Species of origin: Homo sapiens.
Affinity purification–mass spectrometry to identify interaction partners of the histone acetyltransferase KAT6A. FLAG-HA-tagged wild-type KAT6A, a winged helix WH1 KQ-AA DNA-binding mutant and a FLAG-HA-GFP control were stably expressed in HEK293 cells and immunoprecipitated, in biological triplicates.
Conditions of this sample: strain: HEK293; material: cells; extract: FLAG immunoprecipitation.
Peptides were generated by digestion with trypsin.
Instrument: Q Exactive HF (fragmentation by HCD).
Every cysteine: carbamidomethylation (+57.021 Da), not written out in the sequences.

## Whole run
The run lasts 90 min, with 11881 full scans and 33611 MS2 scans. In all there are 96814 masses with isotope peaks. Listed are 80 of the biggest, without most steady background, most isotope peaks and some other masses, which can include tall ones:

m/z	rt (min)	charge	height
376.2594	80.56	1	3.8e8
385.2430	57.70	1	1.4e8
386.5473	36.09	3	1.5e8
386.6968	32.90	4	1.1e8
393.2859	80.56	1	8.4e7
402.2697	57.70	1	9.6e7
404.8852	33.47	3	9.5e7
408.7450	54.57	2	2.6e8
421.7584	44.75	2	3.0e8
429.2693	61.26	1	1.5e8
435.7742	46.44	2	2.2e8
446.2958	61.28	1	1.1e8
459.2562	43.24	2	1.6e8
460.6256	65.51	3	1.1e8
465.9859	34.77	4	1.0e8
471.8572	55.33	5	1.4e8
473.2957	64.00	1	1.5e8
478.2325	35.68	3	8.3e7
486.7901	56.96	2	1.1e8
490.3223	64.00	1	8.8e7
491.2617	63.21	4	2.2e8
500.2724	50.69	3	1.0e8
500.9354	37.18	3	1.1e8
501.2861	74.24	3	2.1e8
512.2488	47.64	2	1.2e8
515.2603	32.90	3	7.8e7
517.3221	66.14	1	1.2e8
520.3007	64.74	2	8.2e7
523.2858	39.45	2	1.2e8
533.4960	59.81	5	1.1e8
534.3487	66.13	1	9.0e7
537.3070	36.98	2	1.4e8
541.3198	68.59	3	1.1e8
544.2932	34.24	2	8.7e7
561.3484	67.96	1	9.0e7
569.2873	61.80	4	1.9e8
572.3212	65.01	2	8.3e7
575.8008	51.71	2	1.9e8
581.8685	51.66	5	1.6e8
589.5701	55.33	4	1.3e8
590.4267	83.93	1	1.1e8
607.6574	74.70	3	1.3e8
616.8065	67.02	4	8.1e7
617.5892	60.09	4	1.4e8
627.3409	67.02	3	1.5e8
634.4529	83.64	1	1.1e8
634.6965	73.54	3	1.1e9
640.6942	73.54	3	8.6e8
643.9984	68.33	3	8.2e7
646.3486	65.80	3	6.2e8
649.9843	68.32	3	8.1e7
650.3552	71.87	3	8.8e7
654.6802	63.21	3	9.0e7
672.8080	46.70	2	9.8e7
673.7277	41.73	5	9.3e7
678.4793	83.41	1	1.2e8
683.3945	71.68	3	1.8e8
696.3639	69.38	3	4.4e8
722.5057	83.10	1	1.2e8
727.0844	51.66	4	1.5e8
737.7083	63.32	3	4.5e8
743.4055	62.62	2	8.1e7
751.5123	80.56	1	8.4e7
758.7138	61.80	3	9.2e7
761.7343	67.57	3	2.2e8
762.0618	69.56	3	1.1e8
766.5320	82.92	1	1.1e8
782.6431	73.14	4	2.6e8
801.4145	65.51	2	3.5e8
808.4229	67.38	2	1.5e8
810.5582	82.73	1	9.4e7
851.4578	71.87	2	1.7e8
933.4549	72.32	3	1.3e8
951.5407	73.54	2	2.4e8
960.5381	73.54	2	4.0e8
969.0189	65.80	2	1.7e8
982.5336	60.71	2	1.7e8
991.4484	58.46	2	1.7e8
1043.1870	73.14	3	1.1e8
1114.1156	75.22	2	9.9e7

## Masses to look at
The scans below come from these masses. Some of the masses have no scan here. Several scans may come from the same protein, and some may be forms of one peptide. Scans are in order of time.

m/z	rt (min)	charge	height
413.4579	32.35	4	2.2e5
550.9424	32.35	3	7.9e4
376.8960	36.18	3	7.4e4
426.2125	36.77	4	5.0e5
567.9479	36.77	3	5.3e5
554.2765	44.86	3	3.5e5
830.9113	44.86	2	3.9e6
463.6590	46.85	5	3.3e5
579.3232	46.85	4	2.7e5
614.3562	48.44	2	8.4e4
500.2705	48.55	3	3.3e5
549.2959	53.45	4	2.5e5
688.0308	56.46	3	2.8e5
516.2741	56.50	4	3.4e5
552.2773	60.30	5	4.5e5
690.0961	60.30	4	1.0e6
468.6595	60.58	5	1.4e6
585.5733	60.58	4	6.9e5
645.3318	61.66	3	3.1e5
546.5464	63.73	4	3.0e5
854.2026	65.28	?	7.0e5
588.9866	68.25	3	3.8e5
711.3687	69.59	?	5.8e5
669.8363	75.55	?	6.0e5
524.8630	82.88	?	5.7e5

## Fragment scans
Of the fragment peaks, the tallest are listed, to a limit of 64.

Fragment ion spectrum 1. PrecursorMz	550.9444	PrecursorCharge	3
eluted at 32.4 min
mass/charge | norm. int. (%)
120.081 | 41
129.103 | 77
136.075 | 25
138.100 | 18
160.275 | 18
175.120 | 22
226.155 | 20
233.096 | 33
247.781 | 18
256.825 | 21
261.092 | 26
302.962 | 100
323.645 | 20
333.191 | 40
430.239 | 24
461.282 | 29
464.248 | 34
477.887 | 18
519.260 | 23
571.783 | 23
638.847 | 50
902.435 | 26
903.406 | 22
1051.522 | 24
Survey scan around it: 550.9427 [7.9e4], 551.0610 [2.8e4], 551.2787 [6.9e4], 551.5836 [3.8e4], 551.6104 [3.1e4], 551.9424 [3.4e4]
Match: MENPKESSSSLKTGR (confidence 90%)
Identified fragments: 175.12: y1, 333.19: y3, 461.28: y4, 1051.52: y10, 638.85: y12++, 464.25: y13+++, 261.09: b2, 233.10: a2

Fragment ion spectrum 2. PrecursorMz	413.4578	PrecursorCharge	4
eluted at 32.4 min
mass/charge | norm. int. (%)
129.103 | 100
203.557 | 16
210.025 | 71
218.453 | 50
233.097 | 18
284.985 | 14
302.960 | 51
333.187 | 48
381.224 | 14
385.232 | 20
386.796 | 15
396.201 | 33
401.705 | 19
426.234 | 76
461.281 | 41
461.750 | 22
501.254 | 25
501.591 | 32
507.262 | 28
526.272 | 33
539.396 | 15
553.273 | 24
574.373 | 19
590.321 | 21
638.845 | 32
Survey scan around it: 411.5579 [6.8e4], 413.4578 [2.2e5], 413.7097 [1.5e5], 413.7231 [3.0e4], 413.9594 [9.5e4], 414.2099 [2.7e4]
Same neutral mass as scan 1, at another charge and at about the same time. Recurring here: scan 1's y3, y4 and y12++.
Match: MENPKESSSSLKTGR (confidence 99%)
Identified fragments: 333.19: y3, 461.28: y4, 574.37: y5, 461.75: y9++, 526.27: y10++, 590.32: y11++, 638.85: y12++, 426.23: y12+++, 507.26: y14+++, 233.10: a2

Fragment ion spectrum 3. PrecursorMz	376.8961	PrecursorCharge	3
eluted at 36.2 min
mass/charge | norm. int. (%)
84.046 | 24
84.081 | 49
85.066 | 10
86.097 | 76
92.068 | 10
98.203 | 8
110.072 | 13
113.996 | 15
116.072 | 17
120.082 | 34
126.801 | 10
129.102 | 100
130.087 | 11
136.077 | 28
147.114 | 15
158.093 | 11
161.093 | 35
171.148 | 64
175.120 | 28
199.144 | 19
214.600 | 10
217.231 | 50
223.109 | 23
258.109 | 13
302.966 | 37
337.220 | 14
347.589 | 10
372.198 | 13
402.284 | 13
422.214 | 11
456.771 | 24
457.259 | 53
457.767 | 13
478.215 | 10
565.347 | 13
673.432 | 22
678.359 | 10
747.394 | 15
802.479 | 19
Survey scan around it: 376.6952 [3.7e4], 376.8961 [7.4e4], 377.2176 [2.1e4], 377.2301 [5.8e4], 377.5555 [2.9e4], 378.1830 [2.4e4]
Match: VVQETGIKVR (confidence 99%)
Identified fragments: 175.12: y1, 402.28: y3, 673.43: y6, 337.22: y6++, 802.48: y7, 199.14: b2, 158.09: y1-NH3, 456.77: y8-H2O++, 457.26: y8-NH3++, 171.15: a2, 84.05: imm(E-H2O), 84.08: imm(K-NH3), 86.10: imm(L/I)

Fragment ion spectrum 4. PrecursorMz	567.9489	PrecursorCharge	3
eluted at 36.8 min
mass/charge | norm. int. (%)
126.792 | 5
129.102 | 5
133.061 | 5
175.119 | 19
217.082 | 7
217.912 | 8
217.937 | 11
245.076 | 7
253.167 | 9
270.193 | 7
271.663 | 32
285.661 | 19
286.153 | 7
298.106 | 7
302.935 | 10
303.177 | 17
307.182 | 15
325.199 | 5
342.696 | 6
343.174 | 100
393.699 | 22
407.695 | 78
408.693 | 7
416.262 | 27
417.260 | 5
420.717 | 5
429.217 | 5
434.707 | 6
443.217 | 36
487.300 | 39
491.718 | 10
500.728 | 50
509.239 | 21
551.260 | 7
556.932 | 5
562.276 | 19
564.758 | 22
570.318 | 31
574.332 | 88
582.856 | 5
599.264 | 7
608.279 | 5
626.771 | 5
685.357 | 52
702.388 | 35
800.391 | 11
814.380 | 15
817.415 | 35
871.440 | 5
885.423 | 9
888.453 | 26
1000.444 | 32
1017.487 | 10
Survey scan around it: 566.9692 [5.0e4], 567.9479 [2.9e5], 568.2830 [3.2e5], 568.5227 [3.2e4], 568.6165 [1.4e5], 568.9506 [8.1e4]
Match: LRYHDEADQSALQR (confidence 99%)
Identified fragments: 175.12: y1, 303.18: y2, 416.26: y3, 487.30: y4, 574.33: y5, 702.39: y6, 817.42: y7, 888.45: y8, 1017.49: y9, 270.19: b2, 570.32: b4, 285.66: b4++, 343.17: b5++, 814.38: b6, 407.70: b6++, 885.42: b7, 443.22: b7++, 1000.44: b8, 500.73: b8++, 564.76: b9++, 608.28: b10++, 286.15: y2-NH3, 685.36: y6-NH3, 342.70: y6-H2O++, 800.39: y7-NH3, 253.17: b2-NH3, 434.71: b7-NH3++, 491.72: b8-H2O++, 599.26: b10-H2O++, 562.28: precursor-NH3+++, 217.08: internal DE-CO, 245.08: internal DE

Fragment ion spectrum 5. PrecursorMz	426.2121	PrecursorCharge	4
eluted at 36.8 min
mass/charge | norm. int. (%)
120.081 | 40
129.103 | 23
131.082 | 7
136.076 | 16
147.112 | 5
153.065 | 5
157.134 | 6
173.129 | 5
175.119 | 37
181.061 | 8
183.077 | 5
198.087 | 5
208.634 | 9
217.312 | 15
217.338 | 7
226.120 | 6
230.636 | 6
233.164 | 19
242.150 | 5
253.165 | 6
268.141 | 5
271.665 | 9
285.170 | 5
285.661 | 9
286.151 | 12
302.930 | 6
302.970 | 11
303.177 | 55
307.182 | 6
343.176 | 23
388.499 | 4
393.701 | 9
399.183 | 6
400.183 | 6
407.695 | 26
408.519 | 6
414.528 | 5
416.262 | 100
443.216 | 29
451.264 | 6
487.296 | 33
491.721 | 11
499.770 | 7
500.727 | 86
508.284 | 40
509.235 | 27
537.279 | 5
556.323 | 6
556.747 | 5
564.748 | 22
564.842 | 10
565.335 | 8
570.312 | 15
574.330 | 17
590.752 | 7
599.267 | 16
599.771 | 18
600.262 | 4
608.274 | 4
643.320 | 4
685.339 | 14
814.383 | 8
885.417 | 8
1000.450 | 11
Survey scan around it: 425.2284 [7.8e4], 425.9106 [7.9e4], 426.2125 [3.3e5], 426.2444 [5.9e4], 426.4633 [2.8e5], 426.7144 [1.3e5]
The same neutral mass as scan 4, in a different charge state and at about the same time. Recurring here: that scan's b8++, b9++, b10++, y1, y2, y3, y4 and y5.
Match: LRYHDEADQSALQR (confidence 99%)
Identified fragments: 175.12: y1, 303.18: y2, 416.26: y3, 208.63: y3++, 487.30: y4, 574.33: y5, 570.31: b4, 285.66: b4++, 685.34: b5, 343.18: b5++, 814.38: b6, 407.70: b6++, 885.42: b7, 443.22: b7++, 1000.45: b8, 500.73: b8++, 564.75: b9++, 608.27: b10++, 286.15: y2-NH3, 556.32: y5-H2O, 253.17: b2-NH3, 399.18: b6-NH3++, 491.72: b8-H2O++, 599.27: b10-H2O++, 242.15: internal LQ, 136.08: imm(Y), 599.77: b10-H2O++ isotope

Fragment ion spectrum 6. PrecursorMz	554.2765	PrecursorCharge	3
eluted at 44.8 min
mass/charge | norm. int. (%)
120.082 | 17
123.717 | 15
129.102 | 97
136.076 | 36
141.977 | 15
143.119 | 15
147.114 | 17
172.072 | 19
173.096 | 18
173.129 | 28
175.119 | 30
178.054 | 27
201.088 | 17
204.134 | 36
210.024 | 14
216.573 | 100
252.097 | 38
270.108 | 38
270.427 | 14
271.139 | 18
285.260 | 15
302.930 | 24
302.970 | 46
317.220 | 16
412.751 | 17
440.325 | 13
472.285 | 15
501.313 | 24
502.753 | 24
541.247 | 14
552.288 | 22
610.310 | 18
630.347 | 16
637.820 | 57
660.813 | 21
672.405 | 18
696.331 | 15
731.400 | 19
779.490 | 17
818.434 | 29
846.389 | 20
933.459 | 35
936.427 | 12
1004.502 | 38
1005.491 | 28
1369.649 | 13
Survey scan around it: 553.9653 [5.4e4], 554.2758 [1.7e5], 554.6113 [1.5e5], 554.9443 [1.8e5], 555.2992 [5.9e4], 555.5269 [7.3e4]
Match: (+42.01)-ASSVGNVADSTEPTKR (confidence 99%)
Identified fragments: 175.12: y1, 501.31: y4, 630.35: y5, 731.40: y6, 818.43: y7, 933.46: y8, 1004.50: y9, 502.75: y9++, 552.29: y10++, 637.82: y12++, 201.09: b2, 270.11: b3-H2O, 271.14: internal VGN

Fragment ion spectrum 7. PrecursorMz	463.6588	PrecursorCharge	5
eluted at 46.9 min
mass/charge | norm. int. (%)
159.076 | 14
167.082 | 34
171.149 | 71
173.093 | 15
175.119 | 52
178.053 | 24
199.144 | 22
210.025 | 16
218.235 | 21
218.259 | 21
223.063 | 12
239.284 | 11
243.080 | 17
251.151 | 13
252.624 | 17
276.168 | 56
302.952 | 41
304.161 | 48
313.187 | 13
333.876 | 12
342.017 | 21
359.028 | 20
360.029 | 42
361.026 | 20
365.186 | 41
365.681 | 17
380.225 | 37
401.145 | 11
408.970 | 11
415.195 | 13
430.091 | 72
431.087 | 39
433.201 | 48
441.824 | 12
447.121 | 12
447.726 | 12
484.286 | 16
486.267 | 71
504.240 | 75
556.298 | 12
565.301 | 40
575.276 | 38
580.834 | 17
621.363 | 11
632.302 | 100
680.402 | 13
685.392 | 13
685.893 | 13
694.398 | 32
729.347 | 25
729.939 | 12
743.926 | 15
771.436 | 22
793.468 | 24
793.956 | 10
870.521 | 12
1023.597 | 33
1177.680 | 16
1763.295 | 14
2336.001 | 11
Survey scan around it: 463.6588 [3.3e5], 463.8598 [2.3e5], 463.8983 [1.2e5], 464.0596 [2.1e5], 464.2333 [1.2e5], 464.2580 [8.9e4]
Match: VVNLHPLKKQPPSFPGAAEER (confidence 90%)
Identified fragments: 175.12: y1, 304.16: y2, 433.20: y3, 504.24: y4, 252.62: y4++, 575.28: y5, 632.30: y6, 729.35: y7, 365.19: y7++, 199.14: b2, 313.19: b3, 793.47: b14++, 415.20: y3-H2O, 171.15: a2

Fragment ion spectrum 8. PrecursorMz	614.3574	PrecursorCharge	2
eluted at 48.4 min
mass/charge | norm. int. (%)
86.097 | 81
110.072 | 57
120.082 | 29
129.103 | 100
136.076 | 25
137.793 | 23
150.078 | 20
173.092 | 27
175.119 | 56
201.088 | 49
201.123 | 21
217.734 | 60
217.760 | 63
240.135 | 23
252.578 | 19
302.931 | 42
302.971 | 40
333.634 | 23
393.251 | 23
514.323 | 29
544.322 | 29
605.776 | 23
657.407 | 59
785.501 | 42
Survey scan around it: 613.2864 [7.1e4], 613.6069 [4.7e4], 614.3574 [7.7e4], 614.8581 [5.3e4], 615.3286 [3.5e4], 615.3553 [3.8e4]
Match: AELEKLIQQR (confidence 99%)
Identified fragments: 175.12: y1, 544.32: y4, 657.41: y5, 785.50: y6, 393.25: y6++, 514.32: y8++, 201.09: b2, 173.09: a2, 86.10: imm(L/I)

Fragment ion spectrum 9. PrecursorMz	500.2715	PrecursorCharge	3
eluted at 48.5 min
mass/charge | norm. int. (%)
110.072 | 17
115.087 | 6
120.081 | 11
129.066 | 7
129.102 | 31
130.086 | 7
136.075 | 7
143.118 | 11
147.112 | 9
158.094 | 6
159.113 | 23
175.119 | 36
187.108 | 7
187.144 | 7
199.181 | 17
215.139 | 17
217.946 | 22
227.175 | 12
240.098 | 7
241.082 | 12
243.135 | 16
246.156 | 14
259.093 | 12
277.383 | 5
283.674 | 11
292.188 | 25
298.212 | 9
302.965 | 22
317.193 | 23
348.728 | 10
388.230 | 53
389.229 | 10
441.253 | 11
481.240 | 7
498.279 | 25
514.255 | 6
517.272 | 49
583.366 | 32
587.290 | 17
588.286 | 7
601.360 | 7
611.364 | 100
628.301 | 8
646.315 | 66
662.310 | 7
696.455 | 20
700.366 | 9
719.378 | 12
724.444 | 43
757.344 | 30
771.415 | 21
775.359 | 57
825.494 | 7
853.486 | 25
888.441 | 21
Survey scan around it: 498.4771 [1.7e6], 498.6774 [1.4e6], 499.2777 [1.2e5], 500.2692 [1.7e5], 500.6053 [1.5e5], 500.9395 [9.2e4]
Match: GRVQGLLEEEAAAR (confidence 99%)
Identified fragments: 175.12: y1, 246.16: y2, 317.19: y3, 388.23: y4, 517.27: y5, 646.32: y6, 775.36: y7, 888.44: y8, 441.25: b4, 498.28: b5, 611.36: b6, 724.44: b7, 853.49: b8, 158.09: y1-NH3, 628.30: y6-H2O, 757.34: y7-H2O, 583.37: a6, 696.46: a7, 825.49: a8, 199.18: internal LL-CO, 215.14: internal LE-CO, 227.18: internal LL, 241.08: internal EE-H2O, 243.14: internal LE, 259.09: internal EE

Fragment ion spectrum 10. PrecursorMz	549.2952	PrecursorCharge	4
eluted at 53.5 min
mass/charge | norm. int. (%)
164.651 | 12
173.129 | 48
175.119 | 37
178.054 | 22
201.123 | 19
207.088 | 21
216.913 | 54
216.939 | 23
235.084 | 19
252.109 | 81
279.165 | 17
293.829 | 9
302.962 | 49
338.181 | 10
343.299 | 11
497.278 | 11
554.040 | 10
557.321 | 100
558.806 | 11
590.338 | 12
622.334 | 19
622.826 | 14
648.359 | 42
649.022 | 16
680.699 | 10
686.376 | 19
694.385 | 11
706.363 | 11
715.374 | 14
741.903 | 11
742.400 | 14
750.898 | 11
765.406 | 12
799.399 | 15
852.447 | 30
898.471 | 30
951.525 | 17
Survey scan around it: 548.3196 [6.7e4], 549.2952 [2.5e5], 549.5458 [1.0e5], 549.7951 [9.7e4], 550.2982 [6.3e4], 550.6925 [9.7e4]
Match: HNPSERLPLAQVSAHPWVR (confidence 90%)
Identified fragments: 175.12: y1, 557.32: y4, 279.17: y4++, 694.39: y5, 765.41: y6, 852.45: y7, 951.53: y8, 648.36: y17+++, 686.38: y18+++, 252.11: b2, 622.33: b11++, 715.37: b13++, 750.90: b14++, 235.08: b2-NH3, 706.36: b13-H2O++, 741.90: b14-H2O++, 742.40: b14-NH3++

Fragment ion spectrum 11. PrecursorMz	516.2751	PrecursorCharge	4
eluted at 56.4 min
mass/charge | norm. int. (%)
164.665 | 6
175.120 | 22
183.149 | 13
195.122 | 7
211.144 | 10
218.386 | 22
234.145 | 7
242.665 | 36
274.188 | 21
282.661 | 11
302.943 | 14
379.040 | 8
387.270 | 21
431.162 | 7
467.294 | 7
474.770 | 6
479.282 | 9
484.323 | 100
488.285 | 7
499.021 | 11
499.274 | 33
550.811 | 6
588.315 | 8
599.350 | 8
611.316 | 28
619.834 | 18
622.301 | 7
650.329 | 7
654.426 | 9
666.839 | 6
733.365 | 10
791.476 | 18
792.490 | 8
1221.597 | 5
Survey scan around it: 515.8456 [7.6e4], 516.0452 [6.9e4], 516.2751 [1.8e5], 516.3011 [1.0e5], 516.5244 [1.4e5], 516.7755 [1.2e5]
Match: KVDLVVHPSMDQNDPLVR (confidence 99%)
Identified fragments: 175.12: y1, 274.19: y2, 387.27: y3, 484.32: y4, 242.67: y4++, 599.35: y5, 791.48: b7, 488.29: b9++, 611.32: b11++, 467.29: y4-NH3, 211.14: b2-NH3, 479.28: b9-H2O++, 666.84: b12-NH3++, 431.16: internal PSMD

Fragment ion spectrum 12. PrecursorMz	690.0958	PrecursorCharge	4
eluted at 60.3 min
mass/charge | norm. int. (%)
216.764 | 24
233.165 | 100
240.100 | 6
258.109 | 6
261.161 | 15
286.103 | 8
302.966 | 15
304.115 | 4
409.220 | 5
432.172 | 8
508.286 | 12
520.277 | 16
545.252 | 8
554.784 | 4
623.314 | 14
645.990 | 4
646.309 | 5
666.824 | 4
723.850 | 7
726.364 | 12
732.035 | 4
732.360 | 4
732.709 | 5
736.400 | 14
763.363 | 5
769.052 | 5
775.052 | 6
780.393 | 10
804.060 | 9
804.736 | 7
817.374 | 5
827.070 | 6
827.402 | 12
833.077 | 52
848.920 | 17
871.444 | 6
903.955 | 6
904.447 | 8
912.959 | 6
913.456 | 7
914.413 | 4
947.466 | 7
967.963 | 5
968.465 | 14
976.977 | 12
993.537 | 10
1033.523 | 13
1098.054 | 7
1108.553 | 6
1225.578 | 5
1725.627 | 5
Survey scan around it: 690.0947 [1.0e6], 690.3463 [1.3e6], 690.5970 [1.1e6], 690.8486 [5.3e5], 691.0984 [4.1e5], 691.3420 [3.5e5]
Match: FISSEQLQQHLNSHDEKLDVFSR (confidence 99%)
Identified fragments: 409.22: y3, 508.29: y4, 623.31: y5, 736.40: y6, 993.54: y8, 1108.55: y9, 554.78: y9++, 666.82: y11++, 723.85: y12++, 780.39: y13++, 848.92: y14++, 912.96: y15++, 976.98: y16++, 1033.52: y17++, 732.04: y18+++, 775.05: y19+++, 804.06: y20+++, 833.08: y21+++, 261.16: b2, 903.96: y15-H2O++, 904.45: y15-NH3++, 967.96: y16-H2O++, 968.47: y16-NH3++, 233.17: a2, 258.11: internal EQ, 286.10: internal SSE-H2O, 304.12: internal SSE, 432.17: internal SSEQ, 913.46: y15++ isotope

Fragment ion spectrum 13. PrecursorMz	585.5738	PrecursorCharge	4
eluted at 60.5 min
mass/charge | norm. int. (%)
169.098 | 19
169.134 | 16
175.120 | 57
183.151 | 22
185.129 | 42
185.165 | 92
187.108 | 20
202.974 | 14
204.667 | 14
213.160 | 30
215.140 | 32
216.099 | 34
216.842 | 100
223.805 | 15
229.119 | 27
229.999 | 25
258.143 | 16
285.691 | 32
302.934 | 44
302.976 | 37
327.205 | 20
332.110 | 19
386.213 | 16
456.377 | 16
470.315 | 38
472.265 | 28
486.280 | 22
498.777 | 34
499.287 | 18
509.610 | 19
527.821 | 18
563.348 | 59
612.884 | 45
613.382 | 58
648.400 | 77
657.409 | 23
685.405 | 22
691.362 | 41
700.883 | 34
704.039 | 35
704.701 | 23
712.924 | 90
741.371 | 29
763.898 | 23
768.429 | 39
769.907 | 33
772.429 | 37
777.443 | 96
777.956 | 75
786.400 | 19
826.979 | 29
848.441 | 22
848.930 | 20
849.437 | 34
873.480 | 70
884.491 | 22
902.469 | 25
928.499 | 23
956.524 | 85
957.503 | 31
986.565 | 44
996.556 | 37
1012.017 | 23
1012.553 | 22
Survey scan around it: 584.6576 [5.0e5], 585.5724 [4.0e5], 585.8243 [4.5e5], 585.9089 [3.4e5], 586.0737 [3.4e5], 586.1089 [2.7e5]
Match: VLNTGSDVEEAVADALKKPARR (confidence 99%)
Identified fragments: 175.12: y1, 470.32: y8++, 563.35: y10++, 612.88: y11++, 648.40: y12++, 712.92: y13++, 777.44: y14++, 826.98: y15++, 884.49: y16++, 956.52: y18++, 213.16: b2, 327.21: b3, 786.40: b8, 185.17: a2, 613.38: y11++ isotope
Another precursor seems to contribute: IALTDNALIAR [z=2] - 185.13: b2, 657.41: y6, 772.43: y7, 873.48: y8, 986.57: y9

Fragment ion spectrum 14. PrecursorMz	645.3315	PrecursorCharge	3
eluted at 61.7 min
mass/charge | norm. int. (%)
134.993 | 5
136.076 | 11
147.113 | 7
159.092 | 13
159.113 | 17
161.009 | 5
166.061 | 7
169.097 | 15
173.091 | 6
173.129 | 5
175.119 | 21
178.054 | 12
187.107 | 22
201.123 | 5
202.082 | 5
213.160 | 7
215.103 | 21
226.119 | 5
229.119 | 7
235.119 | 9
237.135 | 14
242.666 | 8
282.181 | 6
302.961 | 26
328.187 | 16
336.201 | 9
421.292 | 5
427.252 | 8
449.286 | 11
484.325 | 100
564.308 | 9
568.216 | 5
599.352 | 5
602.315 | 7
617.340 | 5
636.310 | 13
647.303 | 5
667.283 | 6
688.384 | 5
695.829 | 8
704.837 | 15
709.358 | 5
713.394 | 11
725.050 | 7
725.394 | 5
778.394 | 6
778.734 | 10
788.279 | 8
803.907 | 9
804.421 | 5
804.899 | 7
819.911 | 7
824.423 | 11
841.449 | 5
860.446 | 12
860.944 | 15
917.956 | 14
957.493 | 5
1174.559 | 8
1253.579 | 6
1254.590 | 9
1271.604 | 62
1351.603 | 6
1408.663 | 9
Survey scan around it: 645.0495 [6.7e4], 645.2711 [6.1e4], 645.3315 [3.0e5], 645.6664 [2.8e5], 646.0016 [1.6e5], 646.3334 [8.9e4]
Relative to scan 11, the neutral mass is about 128.10 Da lighter. Recurring here: that scan's y1, y4, y4++ and y5.
Match: VDLVVHPSMDQNDPLVR (confidence 99%)
Identified fragments: 175.12: y1, 484.33: y4, 242.67: y4++, 599.35: y5, 713.39: y6, 841.45: y7, 1174.56: y10, 1271.60: y11, 636.31: y11++, 1408.66: y12, 704.84: y12++, 803.91: y14++, 860.45: y15++, 917.96: y16++, 215.10: b2, 328.19: b3, 427.25: b4, 824.42: y7-NH3, 1254.59: y11-NH3, 695.83: y12-H2O++, 187.11: a2, 201.12: internal DL-CO, 213.16: internal LV, 229.12: internal DL, 235.12: internal HP, 237.14: internal VH, 336.20: internal VVH, 449.29: internal LVVH, 860.94: y15++ isotope

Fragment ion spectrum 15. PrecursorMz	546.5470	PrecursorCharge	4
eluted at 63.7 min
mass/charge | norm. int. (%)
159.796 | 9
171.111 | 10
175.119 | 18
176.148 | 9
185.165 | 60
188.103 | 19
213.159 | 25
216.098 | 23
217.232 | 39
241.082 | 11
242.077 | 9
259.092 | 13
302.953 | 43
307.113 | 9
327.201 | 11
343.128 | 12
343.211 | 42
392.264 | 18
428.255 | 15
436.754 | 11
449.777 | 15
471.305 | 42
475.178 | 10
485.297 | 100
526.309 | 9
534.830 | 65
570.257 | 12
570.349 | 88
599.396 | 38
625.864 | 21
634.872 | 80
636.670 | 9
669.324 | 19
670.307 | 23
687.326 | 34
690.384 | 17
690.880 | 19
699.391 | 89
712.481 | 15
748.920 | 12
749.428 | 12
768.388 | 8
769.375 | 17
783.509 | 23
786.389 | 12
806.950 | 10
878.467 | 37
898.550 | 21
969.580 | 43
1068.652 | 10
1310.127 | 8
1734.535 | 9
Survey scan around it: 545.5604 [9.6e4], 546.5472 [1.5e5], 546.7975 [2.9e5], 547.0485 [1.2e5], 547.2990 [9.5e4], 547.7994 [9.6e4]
Relative to scan 13, the neutral mass is about 156.11 Da lighter. The peaks in common include scan 13's b2, b3, b8 and y1. Shifted by that mass, divided by the ion's charge: that scan's y8++ to 392.26 (y7++ here), y10++ to 485.30 (y9++ here), y11++ to 534.83 (y10++ here), y12++ to 570.35 (y11++ here), y13++ to 634.87 (y12++ here).
Match: VLNTGSDVEEAVADALKKPAR (confidence 99%)
Identified fragments: 175.12: y1, 343.21: y3, 471.31: y4, 599.40: y5, 712.48: y6, 783.51: y7, 392.26: y7++, 898.55: y8, 449.78: y8++, 969.58: y9, 485.30: y9++, 1068.65: y10, 534.83: y10++, 570.35: y11++, 634.87: y12++, 699.39: y13++, 748.92: y14++, 878.47: y17++, 213.16: b2, 327.20: b3, 428.26: b4, 687.33: b7, 786.39: b8, 526.31: y10-NH3++, 625.86: y12-H2O++, 690.38: y13-H2O++, 690.88: y13-NH3++, 669.32: b7-H2O, 670.31: b7-NH3, 768.39: b8-H2O, 769.38: b8-NH3, 185.17: a2, 171.11: internal AV, 188.10: internal NT-CO, 216.10: internal NT, 241.08: internal EE-H2O, 259.09: internal EE, 749.43: y14++ isotope

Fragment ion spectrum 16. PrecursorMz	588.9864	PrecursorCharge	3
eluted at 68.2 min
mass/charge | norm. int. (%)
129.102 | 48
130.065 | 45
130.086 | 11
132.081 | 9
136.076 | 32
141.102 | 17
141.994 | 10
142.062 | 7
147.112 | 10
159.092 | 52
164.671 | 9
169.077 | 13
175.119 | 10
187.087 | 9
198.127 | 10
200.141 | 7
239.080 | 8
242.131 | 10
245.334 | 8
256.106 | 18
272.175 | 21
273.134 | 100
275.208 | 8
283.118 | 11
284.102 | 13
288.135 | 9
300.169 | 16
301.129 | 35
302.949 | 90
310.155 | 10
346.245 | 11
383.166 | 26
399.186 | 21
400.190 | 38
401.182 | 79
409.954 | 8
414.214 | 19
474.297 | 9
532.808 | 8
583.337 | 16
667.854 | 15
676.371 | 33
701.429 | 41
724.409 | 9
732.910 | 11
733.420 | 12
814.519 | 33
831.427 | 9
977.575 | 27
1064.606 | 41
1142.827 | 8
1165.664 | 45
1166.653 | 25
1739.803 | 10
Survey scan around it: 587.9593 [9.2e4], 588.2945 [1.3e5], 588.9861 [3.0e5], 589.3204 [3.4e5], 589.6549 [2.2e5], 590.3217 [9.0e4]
Match: NWIWTSYIINQAKK (confidence 99%)
Identified fragments: 147.11: y1, 275.21: y2, 346.25: y3, 474.30: y4, 701.43: y6, 814.52: y7, 977.58: y8, 1064.61: y9, 532.81: y9++, 1165.66: y10, 583.34: y10++, 676.37: y11++, 732.91: y12++, 301.13: b2, 414.21: b3, 129.10: y1-H2O, 130.09: y1-NH3, 667.85: y11-NH3++, 724.41: y12-NH3++, 283.12: b2-H2O, 284.10: b2-NH3, 273.13: a2, 200.14: internal AK, 272.18: internal WI-CO, 288.14: internal WT, 300.17: internal WI, 136.08: imm(Y), 159.09: imm(W)

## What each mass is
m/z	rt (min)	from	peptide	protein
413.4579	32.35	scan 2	MENPKESSSSLKTGR	GTF3C1
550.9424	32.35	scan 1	MENPKESSSSLKTGR	GTF3C1
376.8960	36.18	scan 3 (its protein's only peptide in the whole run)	VVQETGIKVR	INTS6 (rests on one peptide)
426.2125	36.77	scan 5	LRYHDEADQSALQR	GTF3C1
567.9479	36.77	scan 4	LRYHDEADQSALQR	GTF3C1
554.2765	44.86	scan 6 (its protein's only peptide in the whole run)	(+42.01)-ASSVGNVADSTEPTKR	OGT (rests on one peptide)
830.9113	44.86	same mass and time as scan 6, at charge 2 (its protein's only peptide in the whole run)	(+42.01)-ASSVGNVADSTEPTKR	OGT (rests on one peptide)
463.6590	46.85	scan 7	VVNLHPLKKQPPSFPGAAEER	GTF3C1
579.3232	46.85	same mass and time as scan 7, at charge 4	VVNLHPLKKQPPSFPGAAEER	GTF3C1
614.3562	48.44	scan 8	AELEKLIQQR	SAMD1
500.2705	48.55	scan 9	GRVQGLLEEEAAAR	SAMD1
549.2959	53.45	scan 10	HNPSERLPLAQVSAHPWVR	AURKB
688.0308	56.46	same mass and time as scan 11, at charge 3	KVDLVVHPSMDQNDPLVR	GTF3C1
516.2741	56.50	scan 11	KVDLVVHPSMDQNDPLVR	GTF3C1
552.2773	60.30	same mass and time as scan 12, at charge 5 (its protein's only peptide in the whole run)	FISSEQLQQHLNSHDEKLDVFSR	PRDM10 (rests on one peptide)
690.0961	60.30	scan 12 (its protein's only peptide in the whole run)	FISSEQLQQHLNSHDEKLDVFSR	PRDM10 (rests on one peptide)
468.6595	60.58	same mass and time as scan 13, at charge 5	VLNTGSDVEEAVADALKKPARR	CLASP2
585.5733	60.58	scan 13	VLNTGSDVEEAVADALKKPARR	CLASP2
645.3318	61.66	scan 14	VDLVVHPSMDQNDPLVR	GTF3C1
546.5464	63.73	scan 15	VLNTGSDVEEAVADALKKPAR	CLASP2
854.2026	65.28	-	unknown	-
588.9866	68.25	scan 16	NWIWTSYIINQAKK	GTF3C1
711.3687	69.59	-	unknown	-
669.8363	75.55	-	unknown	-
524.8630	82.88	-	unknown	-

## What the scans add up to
- Scans 1, 2, 4, 5, 7, 11, 14 and 16: 6 peptides of General transcription factor 3C polypeptide 1 (GTF3C1, Q12789). These scans cover residues 522-542, 586-600, 687-704, 1130-1143 and 1244-1257 of its 2109 residues.
- Scans 8 and 9: 2 peptides of Sterile alpha motif domain-containing protein 1 (SAMD1, Q6SPF0). These scans cover residues 71-80 and 271-284 of its 538 residues.
- Scans 13 and 15: 2 peptides of CLIP-associating protein 2 (CLASP2, O75122). These scans cover residues 591-612 of its 1294 residues.